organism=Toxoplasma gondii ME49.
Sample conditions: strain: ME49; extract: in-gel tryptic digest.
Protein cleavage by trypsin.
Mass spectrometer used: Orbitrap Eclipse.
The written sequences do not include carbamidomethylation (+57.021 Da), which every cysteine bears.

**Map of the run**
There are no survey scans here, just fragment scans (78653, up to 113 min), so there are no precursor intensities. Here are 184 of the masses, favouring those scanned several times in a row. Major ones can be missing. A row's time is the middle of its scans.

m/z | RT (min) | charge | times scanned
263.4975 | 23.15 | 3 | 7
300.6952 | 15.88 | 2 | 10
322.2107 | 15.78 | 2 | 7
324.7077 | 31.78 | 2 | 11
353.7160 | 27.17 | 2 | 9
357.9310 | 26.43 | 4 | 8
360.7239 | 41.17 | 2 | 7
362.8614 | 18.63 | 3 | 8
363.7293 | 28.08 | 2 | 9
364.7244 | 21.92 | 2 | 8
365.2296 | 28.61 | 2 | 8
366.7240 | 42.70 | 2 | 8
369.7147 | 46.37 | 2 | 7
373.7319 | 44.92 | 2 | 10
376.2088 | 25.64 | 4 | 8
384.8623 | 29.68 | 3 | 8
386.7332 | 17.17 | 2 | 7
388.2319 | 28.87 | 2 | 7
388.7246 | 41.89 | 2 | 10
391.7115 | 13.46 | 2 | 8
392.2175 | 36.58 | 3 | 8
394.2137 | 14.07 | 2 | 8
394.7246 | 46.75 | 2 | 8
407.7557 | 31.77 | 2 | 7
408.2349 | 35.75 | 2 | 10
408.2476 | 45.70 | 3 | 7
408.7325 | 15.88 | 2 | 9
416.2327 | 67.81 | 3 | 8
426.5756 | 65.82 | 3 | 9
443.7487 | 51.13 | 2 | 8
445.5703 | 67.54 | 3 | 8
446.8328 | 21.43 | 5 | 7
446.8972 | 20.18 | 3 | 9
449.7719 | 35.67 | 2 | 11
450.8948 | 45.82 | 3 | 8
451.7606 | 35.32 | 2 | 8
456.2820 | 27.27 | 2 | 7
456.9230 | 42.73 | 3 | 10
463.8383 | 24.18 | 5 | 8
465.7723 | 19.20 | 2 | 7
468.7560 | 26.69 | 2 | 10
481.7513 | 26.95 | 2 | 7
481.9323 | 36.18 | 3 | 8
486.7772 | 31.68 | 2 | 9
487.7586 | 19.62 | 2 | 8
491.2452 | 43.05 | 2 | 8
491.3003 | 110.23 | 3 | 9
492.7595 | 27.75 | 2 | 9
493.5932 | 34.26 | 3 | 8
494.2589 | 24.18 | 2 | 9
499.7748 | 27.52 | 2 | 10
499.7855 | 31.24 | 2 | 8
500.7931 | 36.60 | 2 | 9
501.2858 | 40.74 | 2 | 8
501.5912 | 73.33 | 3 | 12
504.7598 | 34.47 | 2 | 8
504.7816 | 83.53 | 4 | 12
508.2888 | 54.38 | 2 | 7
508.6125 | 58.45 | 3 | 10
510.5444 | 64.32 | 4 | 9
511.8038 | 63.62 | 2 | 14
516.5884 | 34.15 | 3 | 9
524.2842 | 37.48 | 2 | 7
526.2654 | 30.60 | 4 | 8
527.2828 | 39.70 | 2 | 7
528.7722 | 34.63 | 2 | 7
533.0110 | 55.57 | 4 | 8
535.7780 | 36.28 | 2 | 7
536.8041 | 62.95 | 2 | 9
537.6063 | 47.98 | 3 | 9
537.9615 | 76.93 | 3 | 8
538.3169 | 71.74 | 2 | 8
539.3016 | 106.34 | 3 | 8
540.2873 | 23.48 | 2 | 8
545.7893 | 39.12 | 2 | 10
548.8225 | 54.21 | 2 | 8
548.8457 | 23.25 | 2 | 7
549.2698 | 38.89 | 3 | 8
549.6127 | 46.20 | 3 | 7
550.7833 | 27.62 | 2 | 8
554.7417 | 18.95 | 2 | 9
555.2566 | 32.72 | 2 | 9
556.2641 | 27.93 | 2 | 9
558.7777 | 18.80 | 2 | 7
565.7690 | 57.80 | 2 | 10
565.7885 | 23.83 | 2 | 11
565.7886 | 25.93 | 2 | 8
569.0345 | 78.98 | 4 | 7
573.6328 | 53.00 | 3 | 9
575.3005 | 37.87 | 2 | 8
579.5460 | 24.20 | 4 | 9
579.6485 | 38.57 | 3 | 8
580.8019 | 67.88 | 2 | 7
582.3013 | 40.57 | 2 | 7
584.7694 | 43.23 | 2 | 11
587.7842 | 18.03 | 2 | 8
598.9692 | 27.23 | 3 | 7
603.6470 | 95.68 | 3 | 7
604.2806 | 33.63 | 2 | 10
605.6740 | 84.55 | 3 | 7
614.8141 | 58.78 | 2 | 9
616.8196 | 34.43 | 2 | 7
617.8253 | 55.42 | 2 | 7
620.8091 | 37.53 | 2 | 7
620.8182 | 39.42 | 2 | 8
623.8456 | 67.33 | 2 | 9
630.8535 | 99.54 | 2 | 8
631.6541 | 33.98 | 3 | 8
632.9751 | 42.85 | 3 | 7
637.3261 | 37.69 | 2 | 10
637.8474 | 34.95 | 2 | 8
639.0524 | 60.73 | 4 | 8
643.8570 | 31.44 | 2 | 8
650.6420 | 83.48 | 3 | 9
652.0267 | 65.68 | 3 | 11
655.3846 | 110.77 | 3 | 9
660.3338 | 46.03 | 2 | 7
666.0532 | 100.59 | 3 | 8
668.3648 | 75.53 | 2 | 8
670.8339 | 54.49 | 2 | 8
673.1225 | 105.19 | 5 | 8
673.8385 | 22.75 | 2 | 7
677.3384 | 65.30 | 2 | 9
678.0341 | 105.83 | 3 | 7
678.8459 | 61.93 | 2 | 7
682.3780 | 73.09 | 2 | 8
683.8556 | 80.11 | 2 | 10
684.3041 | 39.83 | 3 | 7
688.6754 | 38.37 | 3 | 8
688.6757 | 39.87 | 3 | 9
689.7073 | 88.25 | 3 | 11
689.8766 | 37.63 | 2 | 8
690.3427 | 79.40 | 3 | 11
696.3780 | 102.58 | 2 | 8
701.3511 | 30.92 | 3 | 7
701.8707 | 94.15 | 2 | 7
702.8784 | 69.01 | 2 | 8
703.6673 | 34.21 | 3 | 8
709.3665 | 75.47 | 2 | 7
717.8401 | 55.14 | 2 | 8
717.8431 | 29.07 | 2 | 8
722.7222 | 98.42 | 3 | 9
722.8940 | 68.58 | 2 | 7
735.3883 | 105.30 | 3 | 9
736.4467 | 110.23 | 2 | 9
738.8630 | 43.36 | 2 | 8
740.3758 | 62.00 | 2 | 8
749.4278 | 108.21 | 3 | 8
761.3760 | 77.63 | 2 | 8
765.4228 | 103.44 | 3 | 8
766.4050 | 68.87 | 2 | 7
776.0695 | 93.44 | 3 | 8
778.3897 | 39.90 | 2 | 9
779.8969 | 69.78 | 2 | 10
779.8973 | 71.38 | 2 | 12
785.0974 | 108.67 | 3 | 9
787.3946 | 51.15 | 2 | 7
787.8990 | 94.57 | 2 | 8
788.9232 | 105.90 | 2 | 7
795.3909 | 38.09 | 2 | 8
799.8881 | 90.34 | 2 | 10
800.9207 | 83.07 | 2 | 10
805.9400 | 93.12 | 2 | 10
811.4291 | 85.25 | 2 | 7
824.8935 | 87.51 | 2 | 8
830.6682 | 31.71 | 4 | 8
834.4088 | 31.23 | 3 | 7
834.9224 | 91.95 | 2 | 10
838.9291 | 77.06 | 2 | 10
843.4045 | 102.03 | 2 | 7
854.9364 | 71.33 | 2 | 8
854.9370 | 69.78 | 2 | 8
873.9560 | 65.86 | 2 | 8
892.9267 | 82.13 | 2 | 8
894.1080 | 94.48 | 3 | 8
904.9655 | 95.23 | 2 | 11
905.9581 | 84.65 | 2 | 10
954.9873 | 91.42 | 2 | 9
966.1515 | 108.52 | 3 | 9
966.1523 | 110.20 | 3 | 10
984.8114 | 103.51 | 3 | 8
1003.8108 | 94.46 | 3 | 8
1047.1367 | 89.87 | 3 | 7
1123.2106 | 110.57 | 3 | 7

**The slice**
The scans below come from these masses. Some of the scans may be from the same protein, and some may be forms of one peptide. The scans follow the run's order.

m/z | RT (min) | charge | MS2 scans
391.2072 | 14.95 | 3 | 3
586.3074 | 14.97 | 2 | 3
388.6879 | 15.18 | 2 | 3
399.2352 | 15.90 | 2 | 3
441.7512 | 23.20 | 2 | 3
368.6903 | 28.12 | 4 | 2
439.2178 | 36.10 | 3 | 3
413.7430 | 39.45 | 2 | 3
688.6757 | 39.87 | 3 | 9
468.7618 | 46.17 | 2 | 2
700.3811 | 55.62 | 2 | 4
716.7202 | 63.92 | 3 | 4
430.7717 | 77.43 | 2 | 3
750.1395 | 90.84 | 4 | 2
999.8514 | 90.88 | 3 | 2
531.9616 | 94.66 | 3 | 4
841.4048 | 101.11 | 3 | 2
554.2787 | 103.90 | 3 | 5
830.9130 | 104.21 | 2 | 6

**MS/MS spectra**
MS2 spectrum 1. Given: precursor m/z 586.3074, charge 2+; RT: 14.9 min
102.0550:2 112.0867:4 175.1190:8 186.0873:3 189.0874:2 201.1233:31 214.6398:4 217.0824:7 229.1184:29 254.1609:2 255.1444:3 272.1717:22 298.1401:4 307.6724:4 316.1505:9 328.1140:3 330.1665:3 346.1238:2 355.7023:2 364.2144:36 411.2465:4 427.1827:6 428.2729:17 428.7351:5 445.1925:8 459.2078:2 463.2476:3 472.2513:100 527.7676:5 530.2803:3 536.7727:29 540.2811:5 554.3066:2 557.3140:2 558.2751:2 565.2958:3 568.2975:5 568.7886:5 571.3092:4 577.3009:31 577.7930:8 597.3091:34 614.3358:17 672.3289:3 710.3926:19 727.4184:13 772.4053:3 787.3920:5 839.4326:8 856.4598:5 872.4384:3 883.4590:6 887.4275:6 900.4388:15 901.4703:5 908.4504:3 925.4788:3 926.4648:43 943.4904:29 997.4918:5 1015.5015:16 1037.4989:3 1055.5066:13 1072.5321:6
Peak labels: y8²⁺ = 472.2513, y8-NH3 = 926.4648, y6²⁺ = 364.2144, y5-NH3 = 597.3091, a2 = 201.1233, prec-H2O²⁺ = 577.3009, b2 = 229.1184, y8 = 943.4904, y9²⁺ = 536.7727, y2 = 272.1717, y6-NH3 = 710.3926, y5 = 614.3358, y3 = 428.2729, b8 = 900.4388, y9-NH3 = 1055.5066, y6 = 727.4184, b3 = 316.1505, prec-NH3²⁺ = 577.7930, y7-NH3 = 839.4326, b4 = 445.1925, y1 = 175.1190, int. ES = 217.0824, b4-H2O = 427.1827, y9 = 1072.5321, y7²⁺ = 428.7351, y9-H2O²⁺ = 527.7676, y7 = 856.4598, b9 = 997.4918, y3-NH3 = 411.2465, y5²⁺ = 307.6724, R-NH3 immonium = 112.0867, b3-H2O = 298.1401, y8-H2O²⁺ = 463.2476, int. SEL = 330.1665, int. ESE-H2O = 328.1140, a5 = 530.2803, y2-NH3 = 255.1444, y8-H2O = 925.4788, b5 = 558.2751, y4 = 557.3140, int. ES-CO = 189.0874, E immonium = 102.0550, int. ESE = 346.1238, y6-NH3²⁺ = 355.7023, y2-H2O = 254.1609, int. ESEL = 459.2078
Possible identities:
  VESELGERPR	99%
Protein: Rhoptry protein ROP8 (ROP8, A0A125YFK9)

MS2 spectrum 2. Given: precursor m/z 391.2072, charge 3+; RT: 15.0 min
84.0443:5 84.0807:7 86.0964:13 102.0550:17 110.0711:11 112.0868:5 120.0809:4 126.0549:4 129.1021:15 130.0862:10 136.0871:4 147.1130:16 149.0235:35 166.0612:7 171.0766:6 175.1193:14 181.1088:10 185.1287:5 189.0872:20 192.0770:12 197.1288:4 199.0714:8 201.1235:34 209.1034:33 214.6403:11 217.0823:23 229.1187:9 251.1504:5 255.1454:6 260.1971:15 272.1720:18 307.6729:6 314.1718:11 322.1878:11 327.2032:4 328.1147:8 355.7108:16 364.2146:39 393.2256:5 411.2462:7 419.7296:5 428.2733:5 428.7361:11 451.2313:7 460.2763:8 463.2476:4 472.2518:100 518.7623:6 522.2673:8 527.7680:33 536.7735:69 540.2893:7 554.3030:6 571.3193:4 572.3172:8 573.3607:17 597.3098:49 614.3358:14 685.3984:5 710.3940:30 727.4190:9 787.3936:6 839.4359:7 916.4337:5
Same neutral mass as scan 1, at another charge and at about the same time. The peaks in common include that scan's y3, y5, y5²⁺, y6, y6²⁺, y7²⁺, y8²⁺ and y9²⁺.
Peak labels: y8²⁺ = 472.2518, y9²⁺ = 536.7735, y5-NH3 = 597.3098, y6²⁺ = 364.2146, a2 = 201.1235, y9-H2O²⁺ = 527.7680, y6-NH3 = 710.3940, int. ES = 217.0823, int. ES-CO = 189.0872, y2 = 272.1720, E immonium = 102.0550, y5 = 614.3358, y1 = 175.1193, L/I immonium = 86.0964, y7²⁺ = 428.7361, y3²⁺ = 214.6403, b2 = 229.1187, y6 = 727.4190, int. ES-H2O = 199.0714, y3-NH3 = 411.2462, y4-NH3 = 540.2893, y7-NH3 = 839.4359, y5²⁺ = 307.6729, y2-NH3 = 255.1454, R-NH3 immonium = 112.0868, E-H2O immonium = 84.0443, y7-H2O²⁺ = 419.7296, y3 = 428.2733, y8-H2O²⁺ = 463.2476
Possible identities:
  VESELGERPR	99%
Protein: Rhoptry protein ROP8 (ROP8, A0A125YFK9)

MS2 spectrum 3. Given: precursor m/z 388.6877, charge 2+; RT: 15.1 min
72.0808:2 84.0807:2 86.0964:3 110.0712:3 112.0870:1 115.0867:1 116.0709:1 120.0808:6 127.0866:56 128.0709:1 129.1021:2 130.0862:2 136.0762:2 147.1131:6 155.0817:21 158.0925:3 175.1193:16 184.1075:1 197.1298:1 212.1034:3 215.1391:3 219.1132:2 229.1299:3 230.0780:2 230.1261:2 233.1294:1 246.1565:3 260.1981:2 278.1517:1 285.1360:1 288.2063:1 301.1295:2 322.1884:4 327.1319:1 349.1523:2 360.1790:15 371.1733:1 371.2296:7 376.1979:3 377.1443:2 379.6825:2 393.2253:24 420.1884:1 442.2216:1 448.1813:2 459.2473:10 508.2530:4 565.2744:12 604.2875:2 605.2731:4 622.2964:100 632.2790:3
Peak labels: y6 = 622.2964, a2 = 127.0866, y3 = 393.2253, b2 = 155.0817, y1 = 175.1193, y7²⁺ = 360.1790, y5 = 565.2744, F immonium = 120.0808, y6-NH3 = 605.2731, y4 = 508.2530, b3 = 212.1034, y1-NH3 = 158.0925, y2-NH3 = 229.1299, y2 = 246.1565, y3-NH3 = 376.1979, int. GGD = 230.0780, prec-H2O²⁺ = 379.6825, int. GGDF = 377.1443, y6-H2O = 604.2875, int. FA = 219.1132, R-NH3 immonium = 112.0870, int. PGGD = 327.1319, a3 = 184.1075
Possible identities:
  GPGGDFAR	99%
Protein: RNA recognition motif-containing protein (TGME49_305850, A0A125YMV8)

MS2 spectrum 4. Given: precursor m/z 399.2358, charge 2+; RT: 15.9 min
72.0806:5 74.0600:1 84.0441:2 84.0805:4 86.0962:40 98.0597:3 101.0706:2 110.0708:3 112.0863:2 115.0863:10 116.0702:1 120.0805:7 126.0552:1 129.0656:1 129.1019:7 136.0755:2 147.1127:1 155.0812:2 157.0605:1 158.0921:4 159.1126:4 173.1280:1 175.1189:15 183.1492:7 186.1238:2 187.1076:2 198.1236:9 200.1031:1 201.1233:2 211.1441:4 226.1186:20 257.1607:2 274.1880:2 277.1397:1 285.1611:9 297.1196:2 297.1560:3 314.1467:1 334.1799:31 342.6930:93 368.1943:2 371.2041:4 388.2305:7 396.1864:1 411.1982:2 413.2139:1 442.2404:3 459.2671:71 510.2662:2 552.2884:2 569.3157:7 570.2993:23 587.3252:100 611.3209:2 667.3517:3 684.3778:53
Peak labels: y5 = 587.3252, y6²⁺ = 342.6930, y4 = 459.2671, y6 = 684.3778, L/I immonium = 86.0962, y6-NH3²⁺ = 334.1799, y5-NH3 = 570.2993, int. PQ = 226.1186, y1 = 175.1189, int. PQ-CO = 198.1236, y3 = 388.2305, a2 = 183.1492, V immonium = 72.0806, b2 = 211.1441, y1-NH3 = 158.0921, y3-NH3 = 371.2041, int. PQA = 297.1560, y4-NH3 = 442.2404, y6-NH3 = 667.3517, int. PQAN = 411.1982, y2 = 274.1880, int. PQANV = 510.2662, y2-NH3 = 257.1607, Q immonium = 101.0706, Q-NH3 immonium = 84.0441, R-NH3 immonium = 112.0863, int. QA = 200.1031, int. QAN = 314.1467, int. QANV = 413.2139
Possible identities:
  IPQANVR	99%
Protein: Rhoptry protein ROP8 (ROP8, A0A125YFK9)

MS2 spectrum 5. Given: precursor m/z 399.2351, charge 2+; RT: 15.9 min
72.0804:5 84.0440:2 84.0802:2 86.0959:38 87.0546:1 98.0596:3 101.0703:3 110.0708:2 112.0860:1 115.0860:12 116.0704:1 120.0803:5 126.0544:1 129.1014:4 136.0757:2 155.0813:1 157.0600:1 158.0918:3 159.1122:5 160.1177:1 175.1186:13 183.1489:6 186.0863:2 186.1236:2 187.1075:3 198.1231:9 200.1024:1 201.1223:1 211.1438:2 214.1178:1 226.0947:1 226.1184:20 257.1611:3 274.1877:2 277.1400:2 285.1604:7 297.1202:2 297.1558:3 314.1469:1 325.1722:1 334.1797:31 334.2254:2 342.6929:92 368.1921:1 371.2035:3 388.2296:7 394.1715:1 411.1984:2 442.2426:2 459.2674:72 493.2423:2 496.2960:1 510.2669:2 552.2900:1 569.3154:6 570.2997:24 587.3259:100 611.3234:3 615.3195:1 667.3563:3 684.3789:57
Same precursor as scan 4 and at about the same time. The peaks in common include that scan's b2, y1, y2, y3, y4, y5, y6 and y6²⁺.
Peak labels: y5 = 587.3259, y6²⁺ = 342.6929, y4 = 459.2674, y6 = 684.3789, L/I immonium = 86.0959, y6-NH3²⁺ = 334.1797, y5-NH3 = 570.2997, int. PQ = 226.1184, y1 = 175.1186, int. PQ-CO = 198.1231, y3 = 388.2296, a2 = 183.1489, V immonium = 72.0804, y6-NH3 = 667.3563, Q immonium = 101.0703, y3-NH3 = 371.2035, y1-NH3 = 158.0918, y2-NH3 = 257.1611, int. PQA = 297.1558, b2 = 211.1438, y2 = 274.1877, y4-NH3 = 442.2426, int. PQAN = 411.1984, int. NV-CO = 186.1236, int. AN = 186.0863, Q-NH3 immonium = 84.0440, int. PQANV = 510.2669, N immonium = 87.0546, int. NV = 214.1178, int. QAN = 314.1469, int. QA = 200.1024, R-NH3 immonium = 112.0860
Possible identities:
  IPQANVR	99%
Protein: Rhoptry protein ROP8 (ROP8, A0A125YFK9)

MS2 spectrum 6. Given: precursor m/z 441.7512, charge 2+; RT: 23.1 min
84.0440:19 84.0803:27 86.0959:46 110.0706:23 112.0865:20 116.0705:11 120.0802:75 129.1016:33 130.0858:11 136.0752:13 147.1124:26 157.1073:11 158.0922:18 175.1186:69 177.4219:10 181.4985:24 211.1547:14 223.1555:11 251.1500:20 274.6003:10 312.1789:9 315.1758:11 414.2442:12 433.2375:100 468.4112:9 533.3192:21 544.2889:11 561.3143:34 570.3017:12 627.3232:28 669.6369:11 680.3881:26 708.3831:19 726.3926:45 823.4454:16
Peak labels: prec-NH3²⁺ = 433.2375, F immonium = 120.0802, y1 = 175.1186, y6 = 726.3926, b5 = 561.3143, y5 = 627.3232, a6 = 680.3881, a5 = 533.3192, R-NH3 immonium = 112.0865, b6 = 708.3831, y1-NH3 = 158.0922, y4 = 570.3017, b4 = 414.2442, b5-NH3 = 544.2889, y1-H2O = 157.1073
Possible identities:
  RVGTFFR	99%
Protein: Rhoptry protein ROP8 (ROP8, A0A125YFK9)

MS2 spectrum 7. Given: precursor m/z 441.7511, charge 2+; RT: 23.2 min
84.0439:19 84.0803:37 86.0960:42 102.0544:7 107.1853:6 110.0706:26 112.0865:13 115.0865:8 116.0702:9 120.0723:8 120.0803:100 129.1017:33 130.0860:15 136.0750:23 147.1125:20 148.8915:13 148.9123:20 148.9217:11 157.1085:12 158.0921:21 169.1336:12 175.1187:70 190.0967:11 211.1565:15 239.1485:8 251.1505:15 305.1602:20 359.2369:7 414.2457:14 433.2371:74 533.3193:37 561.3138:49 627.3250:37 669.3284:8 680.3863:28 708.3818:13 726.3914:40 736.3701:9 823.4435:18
The same precursor as scan 6 and at about the same time. Recurring here: scan 6's b4, b5, b6, y1, y5 and y6.
Peak labels: F immonium = 120.0803, prec-NH3²⁺ = 433.2371, y1 = 175.1187, b5 = 561.3138, y6 = 726.3914, y5 = 627.3250, a5 = 533.3193, a6 = 680.3863, y1-NH3 = 158.0921, y2-NH3 = 305.1602, b4 = 414.2457, b6 = 708.3818, R-NH3 immonium = 112.0865, y1-H2O = 157.1085, b2-NH3 = 239.1485
Possible identities:
  RVGTFFR	99%
Protein: Rhoptry protein ROP8 (ROP8, A0A125YFK9)

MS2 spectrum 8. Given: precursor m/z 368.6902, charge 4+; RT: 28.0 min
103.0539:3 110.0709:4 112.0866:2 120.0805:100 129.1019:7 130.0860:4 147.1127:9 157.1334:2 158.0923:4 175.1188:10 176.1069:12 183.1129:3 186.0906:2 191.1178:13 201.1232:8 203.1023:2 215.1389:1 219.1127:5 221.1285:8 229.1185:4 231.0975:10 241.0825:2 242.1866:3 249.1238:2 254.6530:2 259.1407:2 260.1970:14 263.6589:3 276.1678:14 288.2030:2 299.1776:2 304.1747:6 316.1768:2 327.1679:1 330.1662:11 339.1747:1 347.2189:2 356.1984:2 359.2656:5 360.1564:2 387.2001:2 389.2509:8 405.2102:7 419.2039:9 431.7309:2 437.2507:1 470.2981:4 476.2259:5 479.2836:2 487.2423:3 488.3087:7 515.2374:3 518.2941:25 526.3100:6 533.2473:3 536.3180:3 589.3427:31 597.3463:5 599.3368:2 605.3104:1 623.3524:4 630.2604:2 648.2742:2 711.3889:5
Peak labels: F immonium = 120.0805, y4³⁺ = 176.1069, y1 = 175.1188, b3 = 419.2039, y3 = 389.2509, int. DL-CO = 201.1232, y4 = 526.3100, b2 = 304.1747, b4 = 476.2259, y5 = 597.3463, y6 = 711.3889, H immonium = 110.0709, int. DL = 229.1185, y1-NH3 = 158.0923, y4²⁺ = 263.6589, b5-H2O = 515.2374, b5 = 533.2473, y2 = 288.2030, y6²⁺ = 356.1984, b6-H2O = 630.2604, y4-H2O²⁺ = 254.6530, y5²⁺ = 299.1776, b6 = 648.2742, R-NH3 immonium = 112.0866, int. TI = 215.1389
Possible identities:
  RFDGGDLNAHTIR	99%
Protein: RNA recognition motif-containing protein (TGME49_305850, A0A125YMV8)

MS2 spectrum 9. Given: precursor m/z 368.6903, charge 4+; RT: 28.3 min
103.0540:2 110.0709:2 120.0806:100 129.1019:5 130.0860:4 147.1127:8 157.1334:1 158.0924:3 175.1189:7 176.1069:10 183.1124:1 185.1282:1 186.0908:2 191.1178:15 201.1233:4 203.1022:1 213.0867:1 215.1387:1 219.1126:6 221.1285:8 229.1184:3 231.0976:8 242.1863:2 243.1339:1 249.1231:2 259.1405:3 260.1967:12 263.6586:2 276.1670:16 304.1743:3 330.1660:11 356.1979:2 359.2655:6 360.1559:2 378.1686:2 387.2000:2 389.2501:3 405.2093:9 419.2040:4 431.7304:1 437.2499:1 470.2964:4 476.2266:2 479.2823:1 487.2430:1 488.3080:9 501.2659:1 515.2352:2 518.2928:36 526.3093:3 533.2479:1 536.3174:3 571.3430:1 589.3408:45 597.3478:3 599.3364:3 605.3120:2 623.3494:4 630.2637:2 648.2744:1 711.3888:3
Same precursor as scan 8 and at about the same time. The peaks in common include scan 8's y1, y3, y4, y4²⁺, y4³⁺, y5, y6 and y6²⁺.
Peak labels: F immonium = 120.0806, y4³⁺ = 176.1069, y1 = 175.1189, b3 = 419.2040, y4 = 526.3093, y1-NH3 = 158.0924, b2 = 304.1743, y3 = 389.2501, y5 = 597.3478, y6 = 711.3888, y4²⁺ = 263.6586, b5-H2O = 515.2352, H immonium = 110.0709, y6²⁺ = 356.1979, b4 = 476.2266, b6-H2O = 630.2637, b5 = 533.2479, b6 = 648.2744
Possible identities:
  RFDGGDLNAHTIR	95%
Protein: RNA recognition motif-containing protein (TGME49_305850, A0A125YMV8)

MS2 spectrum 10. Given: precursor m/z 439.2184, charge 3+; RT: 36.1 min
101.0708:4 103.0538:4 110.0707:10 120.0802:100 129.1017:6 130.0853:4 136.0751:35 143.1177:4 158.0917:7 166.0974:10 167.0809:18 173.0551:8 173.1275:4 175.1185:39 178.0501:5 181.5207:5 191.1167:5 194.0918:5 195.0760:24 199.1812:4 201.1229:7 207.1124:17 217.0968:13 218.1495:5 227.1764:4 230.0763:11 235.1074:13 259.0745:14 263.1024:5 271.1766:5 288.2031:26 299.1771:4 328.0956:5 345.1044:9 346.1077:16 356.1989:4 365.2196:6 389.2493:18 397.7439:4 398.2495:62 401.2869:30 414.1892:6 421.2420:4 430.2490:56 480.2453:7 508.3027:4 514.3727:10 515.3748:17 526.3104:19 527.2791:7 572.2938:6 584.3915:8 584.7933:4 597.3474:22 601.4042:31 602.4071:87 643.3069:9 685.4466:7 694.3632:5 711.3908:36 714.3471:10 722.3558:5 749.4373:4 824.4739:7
Relative to scan 8, the neutral mass is about 156.10 Da lighter. Recurring here: scan 8's y1, y2, y3, y4, y5, y5²⁺, y6 and y6²⁺. Shifted by that mass: scan 8's b3 to 263.1024 (b2 here).
Peak labels: F immonium = 120.0802, y1 = 175.1185, y6 = 711.3908, y2 = 288.2031, y5 = 597.3474, y4 = 526.3104, y3 = 389.2493, a2 = 235.1074, int. DGG = 230.0763, H immonium = 110.0707, int. DGGD = 345.1044, y7 = 824.4739, y1-NH3 = 158.0917, y10²⁺ = 527.2791, y2-NH3 = 271.1766, y6-NH3 = 694.3632, b2 = 263.1024, y6²⁺ = 356.1989, y11²⁺ = 584.7933, y4-H2O = 508.3027, y5²⁺ = 299.1771
Possible identities:
  FDGGDLNAHTIR	99%
Protein: RNA recognition motif-containing protein (TGME49_305850, A0A125YMV8)

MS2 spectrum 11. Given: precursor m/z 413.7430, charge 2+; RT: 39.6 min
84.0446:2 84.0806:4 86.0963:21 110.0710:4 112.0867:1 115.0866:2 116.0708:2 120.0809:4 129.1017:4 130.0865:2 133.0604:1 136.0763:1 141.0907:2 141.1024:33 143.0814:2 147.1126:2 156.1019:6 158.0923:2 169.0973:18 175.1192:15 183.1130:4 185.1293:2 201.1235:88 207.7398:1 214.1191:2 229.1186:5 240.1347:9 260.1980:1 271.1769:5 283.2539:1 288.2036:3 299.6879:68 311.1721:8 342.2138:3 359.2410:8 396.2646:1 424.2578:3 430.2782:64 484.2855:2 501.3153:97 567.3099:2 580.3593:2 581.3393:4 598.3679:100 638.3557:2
Peak labels: y6 = 598.3679, y5 = 501.3153, a2 = 201.1235, y6²⁺ = 299.6879, y4 = 430.2782, int. PA-CO = 141.1024, L/I immonium = 86.0963, int. PA = 169.0973, y1 = 175.1192, int. PAA = 240.1347, y3 = 359.2410, int. PAAA = 311.1721, y2-NH3 = 271.1769, b2 = 229.1186, y6-NH3 = 581.3393, int. PAAAL = 424.2578, y2 = 288.2036, y3-NH3 = 342.2138, int. AL = 185.1293, y1-NH3 = 158.0923, int. AA-CO = 115.0866, int. AAA = 214.1191, y5-NH3 = 484.2855, int. AA = 143.0814, R-NH3 immonium = 112.0867
Possible identities:
  DIPAAALR	99%
Protein: Rhoptry protein ROP8 (ROP8, A0A125YFK9)

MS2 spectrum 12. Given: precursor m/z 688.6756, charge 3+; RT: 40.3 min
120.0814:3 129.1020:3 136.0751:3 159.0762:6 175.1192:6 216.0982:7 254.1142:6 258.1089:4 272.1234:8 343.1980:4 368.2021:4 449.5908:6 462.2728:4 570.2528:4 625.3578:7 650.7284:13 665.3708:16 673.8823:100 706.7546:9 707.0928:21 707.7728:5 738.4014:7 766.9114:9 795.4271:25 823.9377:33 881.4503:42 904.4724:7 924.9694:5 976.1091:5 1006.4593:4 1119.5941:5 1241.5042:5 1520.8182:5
Peak labels: y12²⁺ = 673.8823, y17²⁺ = 881.4503, y16²⁺ = 823.9377, y15²⁺ = 795.4271, y12-NH3²⁺ = 665.3708, y14²⁺ = 766.9114, y11²⁺ = 625.3578, b3 = 216.0982, y13²⁺ = 738.4014, y1 = 175.1192, b2 = 159.0762, y18²⁺ = 924.9694, y8²⁺ = 462.2728
Possible identities:
  TGGSDGGGEPPQTPRPSLPTR	99%
Protein: a variant or close relative of Rhoptry protein ROP8 (ROP8, A0A125YFK9)

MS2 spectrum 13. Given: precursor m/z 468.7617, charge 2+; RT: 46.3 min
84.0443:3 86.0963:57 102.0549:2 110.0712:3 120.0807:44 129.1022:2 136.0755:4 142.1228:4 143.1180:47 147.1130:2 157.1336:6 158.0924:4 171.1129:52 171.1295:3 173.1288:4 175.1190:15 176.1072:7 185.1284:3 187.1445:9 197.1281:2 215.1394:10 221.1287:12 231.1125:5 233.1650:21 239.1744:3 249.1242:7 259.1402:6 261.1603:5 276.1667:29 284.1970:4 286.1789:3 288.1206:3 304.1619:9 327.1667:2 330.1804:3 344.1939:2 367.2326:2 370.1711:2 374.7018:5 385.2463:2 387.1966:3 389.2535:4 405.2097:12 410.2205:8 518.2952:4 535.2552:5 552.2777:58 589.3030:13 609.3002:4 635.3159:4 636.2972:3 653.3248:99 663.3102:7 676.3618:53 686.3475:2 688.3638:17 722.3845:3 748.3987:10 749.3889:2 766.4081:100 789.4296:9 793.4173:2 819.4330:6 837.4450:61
Peak labels: y6 = 766.4081, y5 = 653.3248, y7 = 837.4450, y4 = 552.2777, L/I immonium = 86.0963, b2 = 171.1129, a2 = 143.1180, F immonium = 120.0807, y2 = 276.1667, y1 = 175.1190, y3 = 405.2097, int. TF-CO = 221.1287, int. LT = 215.1394, y6-H2O = 748.3987, int. LT-CO = 187.1445, y7-H2O²⁺ = 410.2205, int. TF = 249.1242, y2-NH3 = 259.1402, y7-H2O = 819.4330, int. AL-CO = 157.1336, int. TF-H2O = 231.1125, y6-H2O²⁺ = 374.7018, y4-NH3 = 535.2552, y1-NH3 = 158.0924, b3 = 284.1970, y5-H2O = 635.3159, y5-NH3 = 636.2972, int. AL = 185.1284, y3-H2O = 387.1966, E-H2O immonium = 84.0443, int. ALT = 286.1789, int. LT-H2O = 197.1281, y6-NH3 = 749.3889, y5²⁺ = 327.1667, b4-H2O = 367.2326, b4 = 385.2463, E immonium = 102.0549
Possible identities:
  VALTFETR	99%
Protein: RNA recognition motif-containing protein (TGME49_305850, A0A125YMV8)

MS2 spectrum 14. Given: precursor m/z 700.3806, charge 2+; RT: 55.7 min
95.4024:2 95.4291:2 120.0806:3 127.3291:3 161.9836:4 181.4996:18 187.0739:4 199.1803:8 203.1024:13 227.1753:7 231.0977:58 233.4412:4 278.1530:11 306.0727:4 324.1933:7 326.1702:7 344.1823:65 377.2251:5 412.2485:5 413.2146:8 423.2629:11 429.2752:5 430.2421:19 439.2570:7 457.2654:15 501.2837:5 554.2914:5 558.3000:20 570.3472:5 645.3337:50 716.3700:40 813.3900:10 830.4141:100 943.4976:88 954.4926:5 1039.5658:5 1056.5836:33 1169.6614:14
Peak labels: y9 = 830.4141, y10 = 943.4976, b3 = 344.1823, b2 = 231.0977, y7 = 645.3337, y8 = 716.3700, y11 = 1056.5836, y6 = 558.3000, y4 = 430.2421, b4 = 457.2654, y12 = 1169.6614, a2 = 203.1024, y9-NH3 = 813.3900, int. LL-CO = 199.1803, y4-NH3 = 413.2146, int. LL = 227.1753, b3-H2O = 326.1702, b4-H2O = 439.2570, y5 = 501.2837, b5 = 570.3472
Possible identities:
  TELLLNASGAPTGR	99%
Protein: RNA recognition motif-containing protein (TGME49_305850, A0A125YMV8)

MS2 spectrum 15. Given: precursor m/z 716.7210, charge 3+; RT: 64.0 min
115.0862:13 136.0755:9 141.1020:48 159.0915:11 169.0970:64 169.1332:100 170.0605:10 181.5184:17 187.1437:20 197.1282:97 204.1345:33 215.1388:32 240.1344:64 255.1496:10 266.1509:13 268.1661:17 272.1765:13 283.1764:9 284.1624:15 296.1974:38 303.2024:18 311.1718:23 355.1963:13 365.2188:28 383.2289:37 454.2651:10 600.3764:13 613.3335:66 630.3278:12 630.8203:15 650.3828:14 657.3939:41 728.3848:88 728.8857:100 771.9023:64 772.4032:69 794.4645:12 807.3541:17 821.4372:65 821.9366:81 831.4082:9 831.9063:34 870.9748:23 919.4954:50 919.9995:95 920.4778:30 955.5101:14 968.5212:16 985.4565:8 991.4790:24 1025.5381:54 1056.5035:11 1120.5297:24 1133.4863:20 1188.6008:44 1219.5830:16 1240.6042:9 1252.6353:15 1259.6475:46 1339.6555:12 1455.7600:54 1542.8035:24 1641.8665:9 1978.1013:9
Peak labels: y15²⁺ M+1 = 728.8857, y19²⁺ M+1 = 919.9995, y15²⁺ = 728.3848, y17²⁺ M+1 = 821.9366, y16²⁺ M+1 = 772.4032, y17²⁺ = 821.4372, b3 = 240.1344, y16²⁺ = 771.9023, y15 = 1455.7600, y11 = 1025.5381, y19²⁺ = 919.4954, y13 = 1259.6475, y12 = 1188.6008, y7 = 657.3939, int. PVV = 296.1974, int. PVVS = 383.2289, y2 = 204.1345, int. PAPV = 365.2188, y16 = 1542.8035, b4 = 311.1718, y18²⁺ = 870.9748, y3 = 303.2024, int. APV = 268.1661, y10 = 968.5212, int. VSP = 284.1624, a2 = 115.0862, y6 = 600.3764, int. PAP = 266.1509, int. SPVA = 355.1963, y8 = 794.4645, y13²⁺ = 630.3278, int. PSLVG = 454.2651, Y immonium = 136.0755, a4 = 283.1764, y17 = 1641.8665
Possible identities:
  AAPAPVVSPVAYGSSHGPSLVGK	98%
Protein: RNA recognition motif-containing protein (TGME49_305850, A0A125YMV8)
Looks chimeric with: TLVEALDTM(ox)EAPK/2 at m/z 717.36, with b2 = 215.1388, y7 = 807.3541, y9 = 991.4790, y10 = 1120.5297, y11 = 1219.5830

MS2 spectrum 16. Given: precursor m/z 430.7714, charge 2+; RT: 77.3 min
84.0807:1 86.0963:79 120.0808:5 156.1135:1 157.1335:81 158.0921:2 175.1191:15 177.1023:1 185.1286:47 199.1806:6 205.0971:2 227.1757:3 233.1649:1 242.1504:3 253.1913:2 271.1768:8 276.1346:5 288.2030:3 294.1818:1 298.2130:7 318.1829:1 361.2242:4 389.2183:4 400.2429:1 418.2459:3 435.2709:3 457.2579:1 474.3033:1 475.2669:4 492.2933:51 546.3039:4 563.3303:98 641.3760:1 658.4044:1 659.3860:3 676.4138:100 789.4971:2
Peak labels: y6 = 676.4138, y5 = 563.3303, a2 = 157.1335, L/I immonium = 86.0963, y4 = 492.2933, b2 = 185.1286, y1 = 175.1191, y2-NH3 = 271.1768, b3 = 298.2130, int. LL-CO = 199.1806, int. AGF = 276.1346, F immonium = 120.0808, y5-NH3 = 546.3039, y4-NH3 = 475.2669, int. LAGF = 389.2183, y3 = 435.2709, int. LAG = 242.1504, y6-NH3 = 659.3860, int. LL = 227.1757, y3-NH3 = 418.2459, y2 = 288.2030, y7 = 789.4971, int. GF = 205.0971, y1-NH3 = 158.0921, int. GFL = 318.1829, int. GF-CO = 177.1023
Possible identities:
  ALLAGFLR	99%
Protein: a variant or close relative of Rhoptry protein ROP8 (ROP8, A0A125YFK9)

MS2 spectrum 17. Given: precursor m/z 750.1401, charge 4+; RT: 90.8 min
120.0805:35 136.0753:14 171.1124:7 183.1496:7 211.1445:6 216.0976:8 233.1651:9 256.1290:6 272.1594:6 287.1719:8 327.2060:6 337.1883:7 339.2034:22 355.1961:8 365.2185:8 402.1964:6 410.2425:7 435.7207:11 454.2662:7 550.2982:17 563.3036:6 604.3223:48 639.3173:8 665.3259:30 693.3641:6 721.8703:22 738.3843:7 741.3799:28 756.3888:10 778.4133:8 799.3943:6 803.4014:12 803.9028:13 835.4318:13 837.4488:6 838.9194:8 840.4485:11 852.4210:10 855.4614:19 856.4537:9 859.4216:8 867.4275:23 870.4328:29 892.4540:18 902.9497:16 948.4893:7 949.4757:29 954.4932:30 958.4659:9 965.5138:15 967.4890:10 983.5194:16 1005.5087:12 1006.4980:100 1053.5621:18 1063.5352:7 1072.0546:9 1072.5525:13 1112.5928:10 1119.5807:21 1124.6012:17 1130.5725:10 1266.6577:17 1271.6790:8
Peak labels: y5 = 604.3223, F immonium = 120.0805, y8 = 954.4932, y6 = 741.3799, y16²⁺ = 867.4275, int. PLQ = 339.2034, y13²⁺ = 721.8703, b10 = 855.4614, y9 = 1053.5621, y10 = 1124.6012, y17²⁺ = 902.9497, Y immonium = 136.0753, y20²⁺ M+1 = 1072.5525, y14²⁺ M+1 = 803.9028, y14²⁺ = 803.4014, y7 = 840.4485, b9 = 756.3888, y18-NH3²⁺ = 958.4659, y20²⁺ = 1072.0546, b3 = 216.0976, b8-H2O = 639.3173, int. VSPA = 355.1961, y11 = 1271.6790, y15²⁺ = 838.9194, y20-NH3²⁺ = 1063.5352, int. PLQA = 410.2425, int. AV = 171.1124, b9-H2O = 738.3843, int. PL-CO = 183.1496, int. PASVV = 454.2662, int. PL = 211.1445, y12²⁺ = 693.3641, b10-H2O = 837.4488, int. SPA = 256.1290, b5 = 402.1964
Possible identities:
  SAGVSPASVVPLQAGAYGNFAVNVHPNFAR	99%
Protein: RNA recognition motif-containing protein (TGME49_305850, A0A125YMV8)

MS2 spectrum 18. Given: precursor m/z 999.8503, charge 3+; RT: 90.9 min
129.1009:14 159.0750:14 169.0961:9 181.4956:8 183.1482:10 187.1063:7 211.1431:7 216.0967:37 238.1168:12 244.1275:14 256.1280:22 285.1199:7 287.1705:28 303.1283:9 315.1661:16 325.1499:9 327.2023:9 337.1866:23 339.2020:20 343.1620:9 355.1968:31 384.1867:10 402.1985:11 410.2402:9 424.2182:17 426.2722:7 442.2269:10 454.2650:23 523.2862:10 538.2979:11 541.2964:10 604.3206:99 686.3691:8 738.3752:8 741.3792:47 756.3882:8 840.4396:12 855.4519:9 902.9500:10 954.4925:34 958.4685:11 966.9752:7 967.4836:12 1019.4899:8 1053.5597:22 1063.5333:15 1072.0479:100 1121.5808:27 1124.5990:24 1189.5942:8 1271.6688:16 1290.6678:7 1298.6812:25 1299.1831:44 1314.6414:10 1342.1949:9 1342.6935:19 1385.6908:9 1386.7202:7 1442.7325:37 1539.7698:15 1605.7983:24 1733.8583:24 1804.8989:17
The same neutral mass as scan 17, in a different charge state and at about the same time. Shared peaks include that scan's y6, y7, y8, y9, y10, y11, y17²⁺ and y20²⁺.
Peak labels: y20²⁺ = 1072.0479, y5 = 604.3206, y6 = 741.3792, y25²⁺ M+1 = 1299.1831, y13 = 1442.7325, b3 = 216.0967, y8 = 954.4925, int. VSPA = 355.1968, a4 = 287.1705, y21²⁺ = 1121.5808, y25²⁺ = 1298.6812, y10 = 1124.5990, y14 = 1605.7983, y16 = 1733.8583, int. PASVV = 454.2650, y9 = 1053.5597, int. SPA = 256.1280, int. PLQ = 339.2020, y26²⁺ M+1 = 1342.6935, y17 = 1804.8989, b4 = 315.1661, y11 = 1271.6688, y20-NH3²⁺ = 1063.5333, int. GVS = 244.1275, b2 = 159.0750, int. SPA-H2O = 238.1168, y7 = 840.4396, y18²⁺ M+1 = 967.4836, int. PLQAGA = 538.2979, y18-NH3²⁺ = 958.4685, b5 = 402.1985, b5-H2O = 384.1867, int. PL-CO = 183.1482, y17²⁺ = 902.9500, b10 = 855.4519, int. PLQA = 410.2402, int. PA = 169.0961, y12 = 1385.6908, y26²⁺ = 1342.1949, int. SPAS = 343.1620, b9 = 756.3882, b9-H2O = 738.3752, int. VS = 187.1063, int. PL = 211.1431, y18²⁺ = 966.9752
Possible identities:
  SAGVSPASVVPLQAGAYGNFAVNVHPNFAR	99%
Protein: RNA recognition motif-containing protein (TGME49_305850, A0A125YMV8)

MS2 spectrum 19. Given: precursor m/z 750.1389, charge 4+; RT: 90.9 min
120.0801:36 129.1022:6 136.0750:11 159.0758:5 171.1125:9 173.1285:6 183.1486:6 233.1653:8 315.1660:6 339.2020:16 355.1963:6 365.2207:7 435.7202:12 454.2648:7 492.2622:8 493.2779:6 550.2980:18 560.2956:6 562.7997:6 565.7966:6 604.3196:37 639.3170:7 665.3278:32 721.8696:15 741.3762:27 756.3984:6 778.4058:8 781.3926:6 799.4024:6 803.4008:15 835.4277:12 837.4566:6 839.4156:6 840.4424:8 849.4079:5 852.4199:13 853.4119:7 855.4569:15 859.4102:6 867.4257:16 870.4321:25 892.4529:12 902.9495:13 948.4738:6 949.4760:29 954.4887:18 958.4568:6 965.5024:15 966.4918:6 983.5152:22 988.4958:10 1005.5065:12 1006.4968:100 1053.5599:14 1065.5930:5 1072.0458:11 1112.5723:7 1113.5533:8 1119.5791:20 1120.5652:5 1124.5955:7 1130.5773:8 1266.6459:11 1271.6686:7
Same neutral mass as scan 18, in a different charge state and at about the same time. Recurring here: scan 18's y6, y7, y8, y9, y10, y11, y17²⁺ and y20²⁺.
Peak labels: y5 = 604.3196, F immonium = 120.0801, y6 = 741.3762, y8 = 954.4887, y16²⁺ = 867.4257, int. PLQ = 339.2020, y13²⁺ = 721.8696, b10 = 855.4569, y14²⁺ = 803.4008, y9 = 1053.5599, y17²⁺ = 902.9495, y20²⁺ = 1072.0458, Y immonium = 136.0750, y7 = 840.4424, y11 = 1271.6686, y10 = 1124.5955, int. PASVV = 454.2648, b8-H2O = 639.3170, b10-H2O = 837.4566, b9 = 756.3984, y10²⁺ = 562.7997, int. VSPA = 355.1963, b4 = 315.1660, y18-NH3²⁺ = 958.4568, b12 = 1065.5930, b2 = 159.0758
Possible identities:
  SAGVSPASVVPLQAGAYGNFAVNVHPNFAR	99%
Protein: RNA recognition motif-containing protein (TGME49_305850, A0A125YMV8)

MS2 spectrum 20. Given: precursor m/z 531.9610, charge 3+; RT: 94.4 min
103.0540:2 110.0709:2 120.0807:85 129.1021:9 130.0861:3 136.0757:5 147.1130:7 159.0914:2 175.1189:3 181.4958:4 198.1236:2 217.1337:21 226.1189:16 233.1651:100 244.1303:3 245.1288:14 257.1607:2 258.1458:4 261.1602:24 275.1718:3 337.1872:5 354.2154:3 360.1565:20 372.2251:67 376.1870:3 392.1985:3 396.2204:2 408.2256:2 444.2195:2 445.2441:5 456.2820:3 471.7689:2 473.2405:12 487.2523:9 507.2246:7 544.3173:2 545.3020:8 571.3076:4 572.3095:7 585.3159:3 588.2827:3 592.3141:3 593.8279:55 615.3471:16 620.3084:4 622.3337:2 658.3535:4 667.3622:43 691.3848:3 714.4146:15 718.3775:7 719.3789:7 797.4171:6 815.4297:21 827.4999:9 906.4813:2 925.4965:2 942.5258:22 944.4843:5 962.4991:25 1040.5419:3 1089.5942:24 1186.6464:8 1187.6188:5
Peak labels: a2 = 233.1651, F immonium = 120.0807, y3 = 372.2251, y10²⁺ = 593.8279, y11²⁺ = 667.3622, b2 = 261.1602, y9 = 1089.5942, y8 = 942.5258, int. FP-CO = 217.1337, int. PFD = 360.1565, y5 = 615.3471, int. PQ = 226.1189, y6 = 714.4146, int. FP = 245.1288, int. PFDL = 473.2405, y4 = 487.2523, y1-H2O = 129.1021, y7 = 827.4999, y9²⁺ = 545.3020, y10 = 1186.6464, int. PFDLV = 572.3095, y1 = 147.1130, int. FPFD = 507.2246, y11³⁺ = 445.2441, y11-H2O²⁺ = 658.3535, y2-NH3 = 258.1458, y3-H2O = 354.2154, int. FPF = 392.1985, y2 = 275.1718, y4²⁺ = 244.1303, int. DLVK = 456.2820, y1-NH3 = 130.0861, int. FDL = 376.1870, y10-NH3²⁺ = 585.3159, y8²⁺ = 471.7689, int. PQ-CO = 198.1236, y8-NH3 = 925.4965, y10³⁺ = 396.2204, b3 = 408.2256, y2-H2O = 257.1607
Possible identities:
  FIFPFDLVKDPQK	99%
Protein: Rhoptry protein ROP8 (ROP8, A0A125YFK9)

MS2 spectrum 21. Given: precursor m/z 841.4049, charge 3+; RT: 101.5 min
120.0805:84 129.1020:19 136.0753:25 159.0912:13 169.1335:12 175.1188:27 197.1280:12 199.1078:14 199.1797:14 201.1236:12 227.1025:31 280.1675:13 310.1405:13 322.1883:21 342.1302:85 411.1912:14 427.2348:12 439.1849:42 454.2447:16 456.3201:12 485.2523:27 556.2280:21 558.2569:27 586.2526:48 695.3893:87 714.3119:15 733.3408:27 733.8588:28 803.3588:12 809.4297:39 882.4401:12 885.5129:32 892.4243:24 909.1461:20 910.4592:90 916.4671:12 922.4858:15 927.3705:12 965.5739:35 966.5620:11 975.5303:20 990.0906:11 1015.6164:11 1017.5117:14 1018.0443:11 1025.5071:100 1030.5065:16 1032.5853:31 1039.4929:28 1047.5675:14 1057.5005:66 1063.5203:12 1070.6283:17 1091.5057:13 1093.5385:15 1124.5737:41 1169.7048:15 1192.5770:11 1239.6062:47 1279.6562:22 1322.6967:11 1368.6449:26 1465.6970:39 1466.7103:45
Peak labels: y8 = 1025.5071, y5 = 695.3893, int. PDE = 342.1302, F immonium = 120.0805, b9 = 1057.5005, int. PPDEF = 586.2526, y10 = 1239.6062, y12 M+1 = 1466.7103, int. PPDE = 439.1849, y9 = 1124.5737, y6 = 809.4297, y12 = 1465.6970, int. PE = 227.1025, b9-H2O = 1039.4929, y3 = 485.2523, y1 = 175.1188, y18³⁺ = 733.3408, y11 = 1368.6449, Y immonium = 136.0753, b8-H2O = 892.4243, int. PEDVD = 556.2280, y2 = 322.1883, b4-H2O = 454.2447, int. PE-CO = 199.1078, int. PPD = 310.1405, int. PV-CO = 169.1335, int. PV = 197.1280
Possible identities:
  QPVFPPDEFPEDVDTNPIYFR	99%
Protein: Rhoptry protein ROP8 (ROP8, A0A125YFK9)

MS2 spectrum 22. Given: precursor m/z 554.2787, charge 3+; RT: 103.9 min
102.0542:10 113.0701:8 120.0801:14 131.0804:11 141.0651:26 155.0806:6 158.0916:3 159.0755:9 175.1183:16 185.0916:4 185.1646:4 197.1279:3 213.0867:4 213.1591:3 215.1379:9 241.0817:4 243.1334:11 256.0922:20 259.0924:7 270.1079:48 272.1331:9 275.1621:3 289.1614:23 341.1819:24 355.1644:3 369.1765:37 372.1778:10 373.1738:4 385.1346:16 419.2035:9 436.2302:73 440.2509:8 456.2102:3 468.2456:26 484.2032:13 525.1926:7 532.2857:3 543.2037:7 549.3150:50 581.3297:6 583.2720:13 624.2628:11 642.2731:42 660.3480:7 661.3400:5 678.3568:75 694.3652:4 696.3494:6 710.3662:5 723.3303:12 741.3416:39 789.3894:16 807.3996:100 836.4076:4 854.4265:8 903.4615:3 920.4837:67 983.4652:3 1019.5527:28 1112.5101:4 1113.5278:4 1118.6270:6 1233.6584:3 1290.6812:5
Peak labels: y6 = 807.3996, y5 = 678.3568, y3 = 436.2302, y7 = 920.4837, y4 = 549.3150, int. DPG = 270.1079, b7 = 642.2731, b8 = 741.3416, int. PGDV = 369.1765, y8 = 1019.5527, int. PGDVV = 468.2456, b2-H2O = 141.0651, y2 = 289.1614, b3-H2O = 256.0922, y1 = 175.1183, y6-H2O = 789.3894, int. DPGD = 385.1346, F immonium = 120.0801, b8-H2O = 723.3303, a2 = 131.0804, int. IE = 243.1334, b7-H2O = 624.2628, E immonium = 102.0542, int. IEE = 372.1778, int. IE-CO = 215.1379, y2-NH3 = 272.1331, y3-NH3 = 419.2035, b2 = 159.0755, b9 = 854.4265, int. EE = 259.0924, b6-H2O = 525.1926, b6 = 543.2037, y5-H2O = 660.3480, y9 = 1118.6270, int. PGDVVI = 581.3297, int. PG = 155.0806, y12²⁺ = 694.3652, int. EE-H2O = 241.0817, b9-H2O = 836.4076, int. DP = 213.0867, int. DP-CO = 185.0916, b11 = 1112.5101, int. VI-CO = 185.1646, y4-NH3 = 532.2857, y10 = 1233.6584, y1-NH3 = 158.0916, b10 = 983.4652, y4²⁺ = 275.1621, y7-NH3 = 903.4615, int. VI = 213.1591
Possible identities:
  GTDPGDVVIEELFNR	99%
Protein: Rhoptry protein ROP8 (ROP8, A0A125YFK9)

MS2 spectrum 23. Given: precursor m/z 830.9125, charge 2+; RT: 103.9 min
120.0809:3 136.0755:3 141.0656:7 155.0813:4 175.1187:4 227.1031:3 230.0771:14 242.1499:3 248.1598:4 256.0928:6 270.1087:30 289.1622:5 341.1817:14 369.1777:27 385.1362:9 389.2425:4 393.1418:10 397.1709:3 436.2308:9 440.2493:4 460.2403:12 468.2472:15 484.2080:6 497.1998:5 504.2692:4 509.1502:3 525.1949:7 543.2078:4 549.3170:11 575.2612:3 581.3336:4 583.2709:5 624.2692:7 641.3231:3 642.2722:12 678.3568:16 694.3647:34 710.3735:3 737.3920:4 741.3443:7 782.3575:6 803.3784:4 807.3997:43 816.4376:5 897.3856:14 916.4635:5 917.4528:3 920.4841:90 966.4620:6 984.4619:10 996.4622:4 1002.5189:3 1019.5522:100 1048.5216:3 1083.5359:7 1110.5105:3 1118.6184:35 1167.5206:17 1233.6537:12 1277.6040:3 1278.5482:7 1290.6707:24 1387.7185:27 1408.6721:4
The same neutral mass as scan 22, in a different charge state and at about the same time. Shared peaks include scan 22's y4, y5, y6, y7, y8, y9, y10 and y12²⁺.
Peak labels: y8 = 1019.5522, y7 = 920.4841, y6 = 807.3997, y9 = 1118.6184, y12²⁺ = 694.3647, int. DPG = 270.1087, y12 = 1387.7185, int. PGDV = 369.1777, y11 = 1290.6707, y5 = 678.3568, int. PGDVV = 468.2472, y10 = 1233.6537, b7 = 642.2722, y4 = 549.3170, int. DPGD = 385.1362, y3 = 436.2308, b6-H2O = 525.1949, b8 = 741.3443, b2-H2O = 141.0656, b3-H2O = 256.0928, y2 = 289.1622, y1 = 175.1187, b6 = 543.2078, int. PG = 155.0813, int. PGDVVI = 581.3336, y8-NH3 = 1002.5189, F immonium = 120.0809
Possible identities:
  GTDPGDVVIEELFNR	99%
Protein: Rhoptry protein ROP8 (ROP8, A0A125YFK9)
Looks chimeric with: QLGDINIDDVLQGNVDYDDLEK/3 at m/z 831.07, with b2 = 242.1499, y3 = 389.2425, y4 = 504.2692, b6 = 641.3231, y6 = 782.3575, y7 = 897.3856, b9 = 984.4619, b10 = 1083.5359, y10 = 1167.5206

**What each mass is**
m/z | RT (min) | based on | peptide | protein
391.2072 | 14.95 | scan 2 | VESELGERPR | ROP8
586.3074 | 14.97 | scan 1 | VESELGERPR | ROP8
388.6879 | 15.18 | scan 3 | GPGGDFAR | RNA recognition motif-containing protein (A0A125YMV8)
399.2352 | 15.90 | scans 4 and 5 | IPQANVR | ROP8
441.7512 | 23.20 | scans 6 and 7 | RVGTFFR | ROP8
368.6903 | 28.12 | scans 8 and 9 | RFDGGDLNAHTIR | RNA recognition motif-containing protein (A0A125YMV8)
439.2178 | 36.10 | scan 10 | FDGGDLNAHTIR | RNA recognition motif-containing protein (A0A125YMV8)
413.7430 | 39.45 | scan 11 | DIPAAALR | ROP8
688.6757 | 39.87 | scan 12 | TGGSDGGGEPPQTPRPSLPTR | a variant or close relative of ROP8
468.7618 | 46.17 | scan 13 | VALTFETR | RNA recognition motif-containing protein (A0A125YMV8)
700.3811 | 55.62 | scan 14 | TELLLNASGAPTGR | RNA recognition motif-containing protein (A0A125YMV8)
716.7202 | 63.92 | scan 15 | AAPAPVVSPVAYGSSHGPSLVGK | RNA recognition motif-containing protein (A0A125YMV8)
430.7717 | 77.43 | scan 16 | ALLAGFLR | a variant or close relative of ROP8
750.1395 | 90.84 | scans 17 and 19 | SAGVSPASVVPLQAGAYGNFAVNVHPNFAR | RNA recognition motif-containing protein (A0A125YMV8)
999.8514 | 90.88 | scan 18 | SAGVSPASVVPLQAGAYGNFAVNVHPNFAR | RNA recognition motif-containing protein (A0A125YMV8)
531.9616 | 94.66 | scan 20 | FIFPFDLVKDPQK | ROP8
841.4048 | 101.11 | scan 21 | QPVFPPDEFPEDVDTNPIYFR | ROP8
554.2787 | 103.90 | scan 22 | GTDPGDVVIEELFNR | ROP8
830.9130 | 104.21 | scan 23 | GTDPGDVVIEELFNR | ROP8

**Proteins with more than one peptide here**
- Scans 1, 2, 4, 5, 6, 7, 11, 12, 16, 20, 21, 22 and 23: 9 peptides of Rhoptry protein ROP8 (ROP8, A0A125YFK9) or of its close relatives.
- Scans 3, 8, 9, 10, 13, 14, 15, 17, 18 and 19: 7 peptides of RNA recognition motif-containing protein (TGME49_305850, A0A125YMV8). These scans cover residues 186-193, 200-229, 267-289, 326-347 and 356-368 of its 372 residues.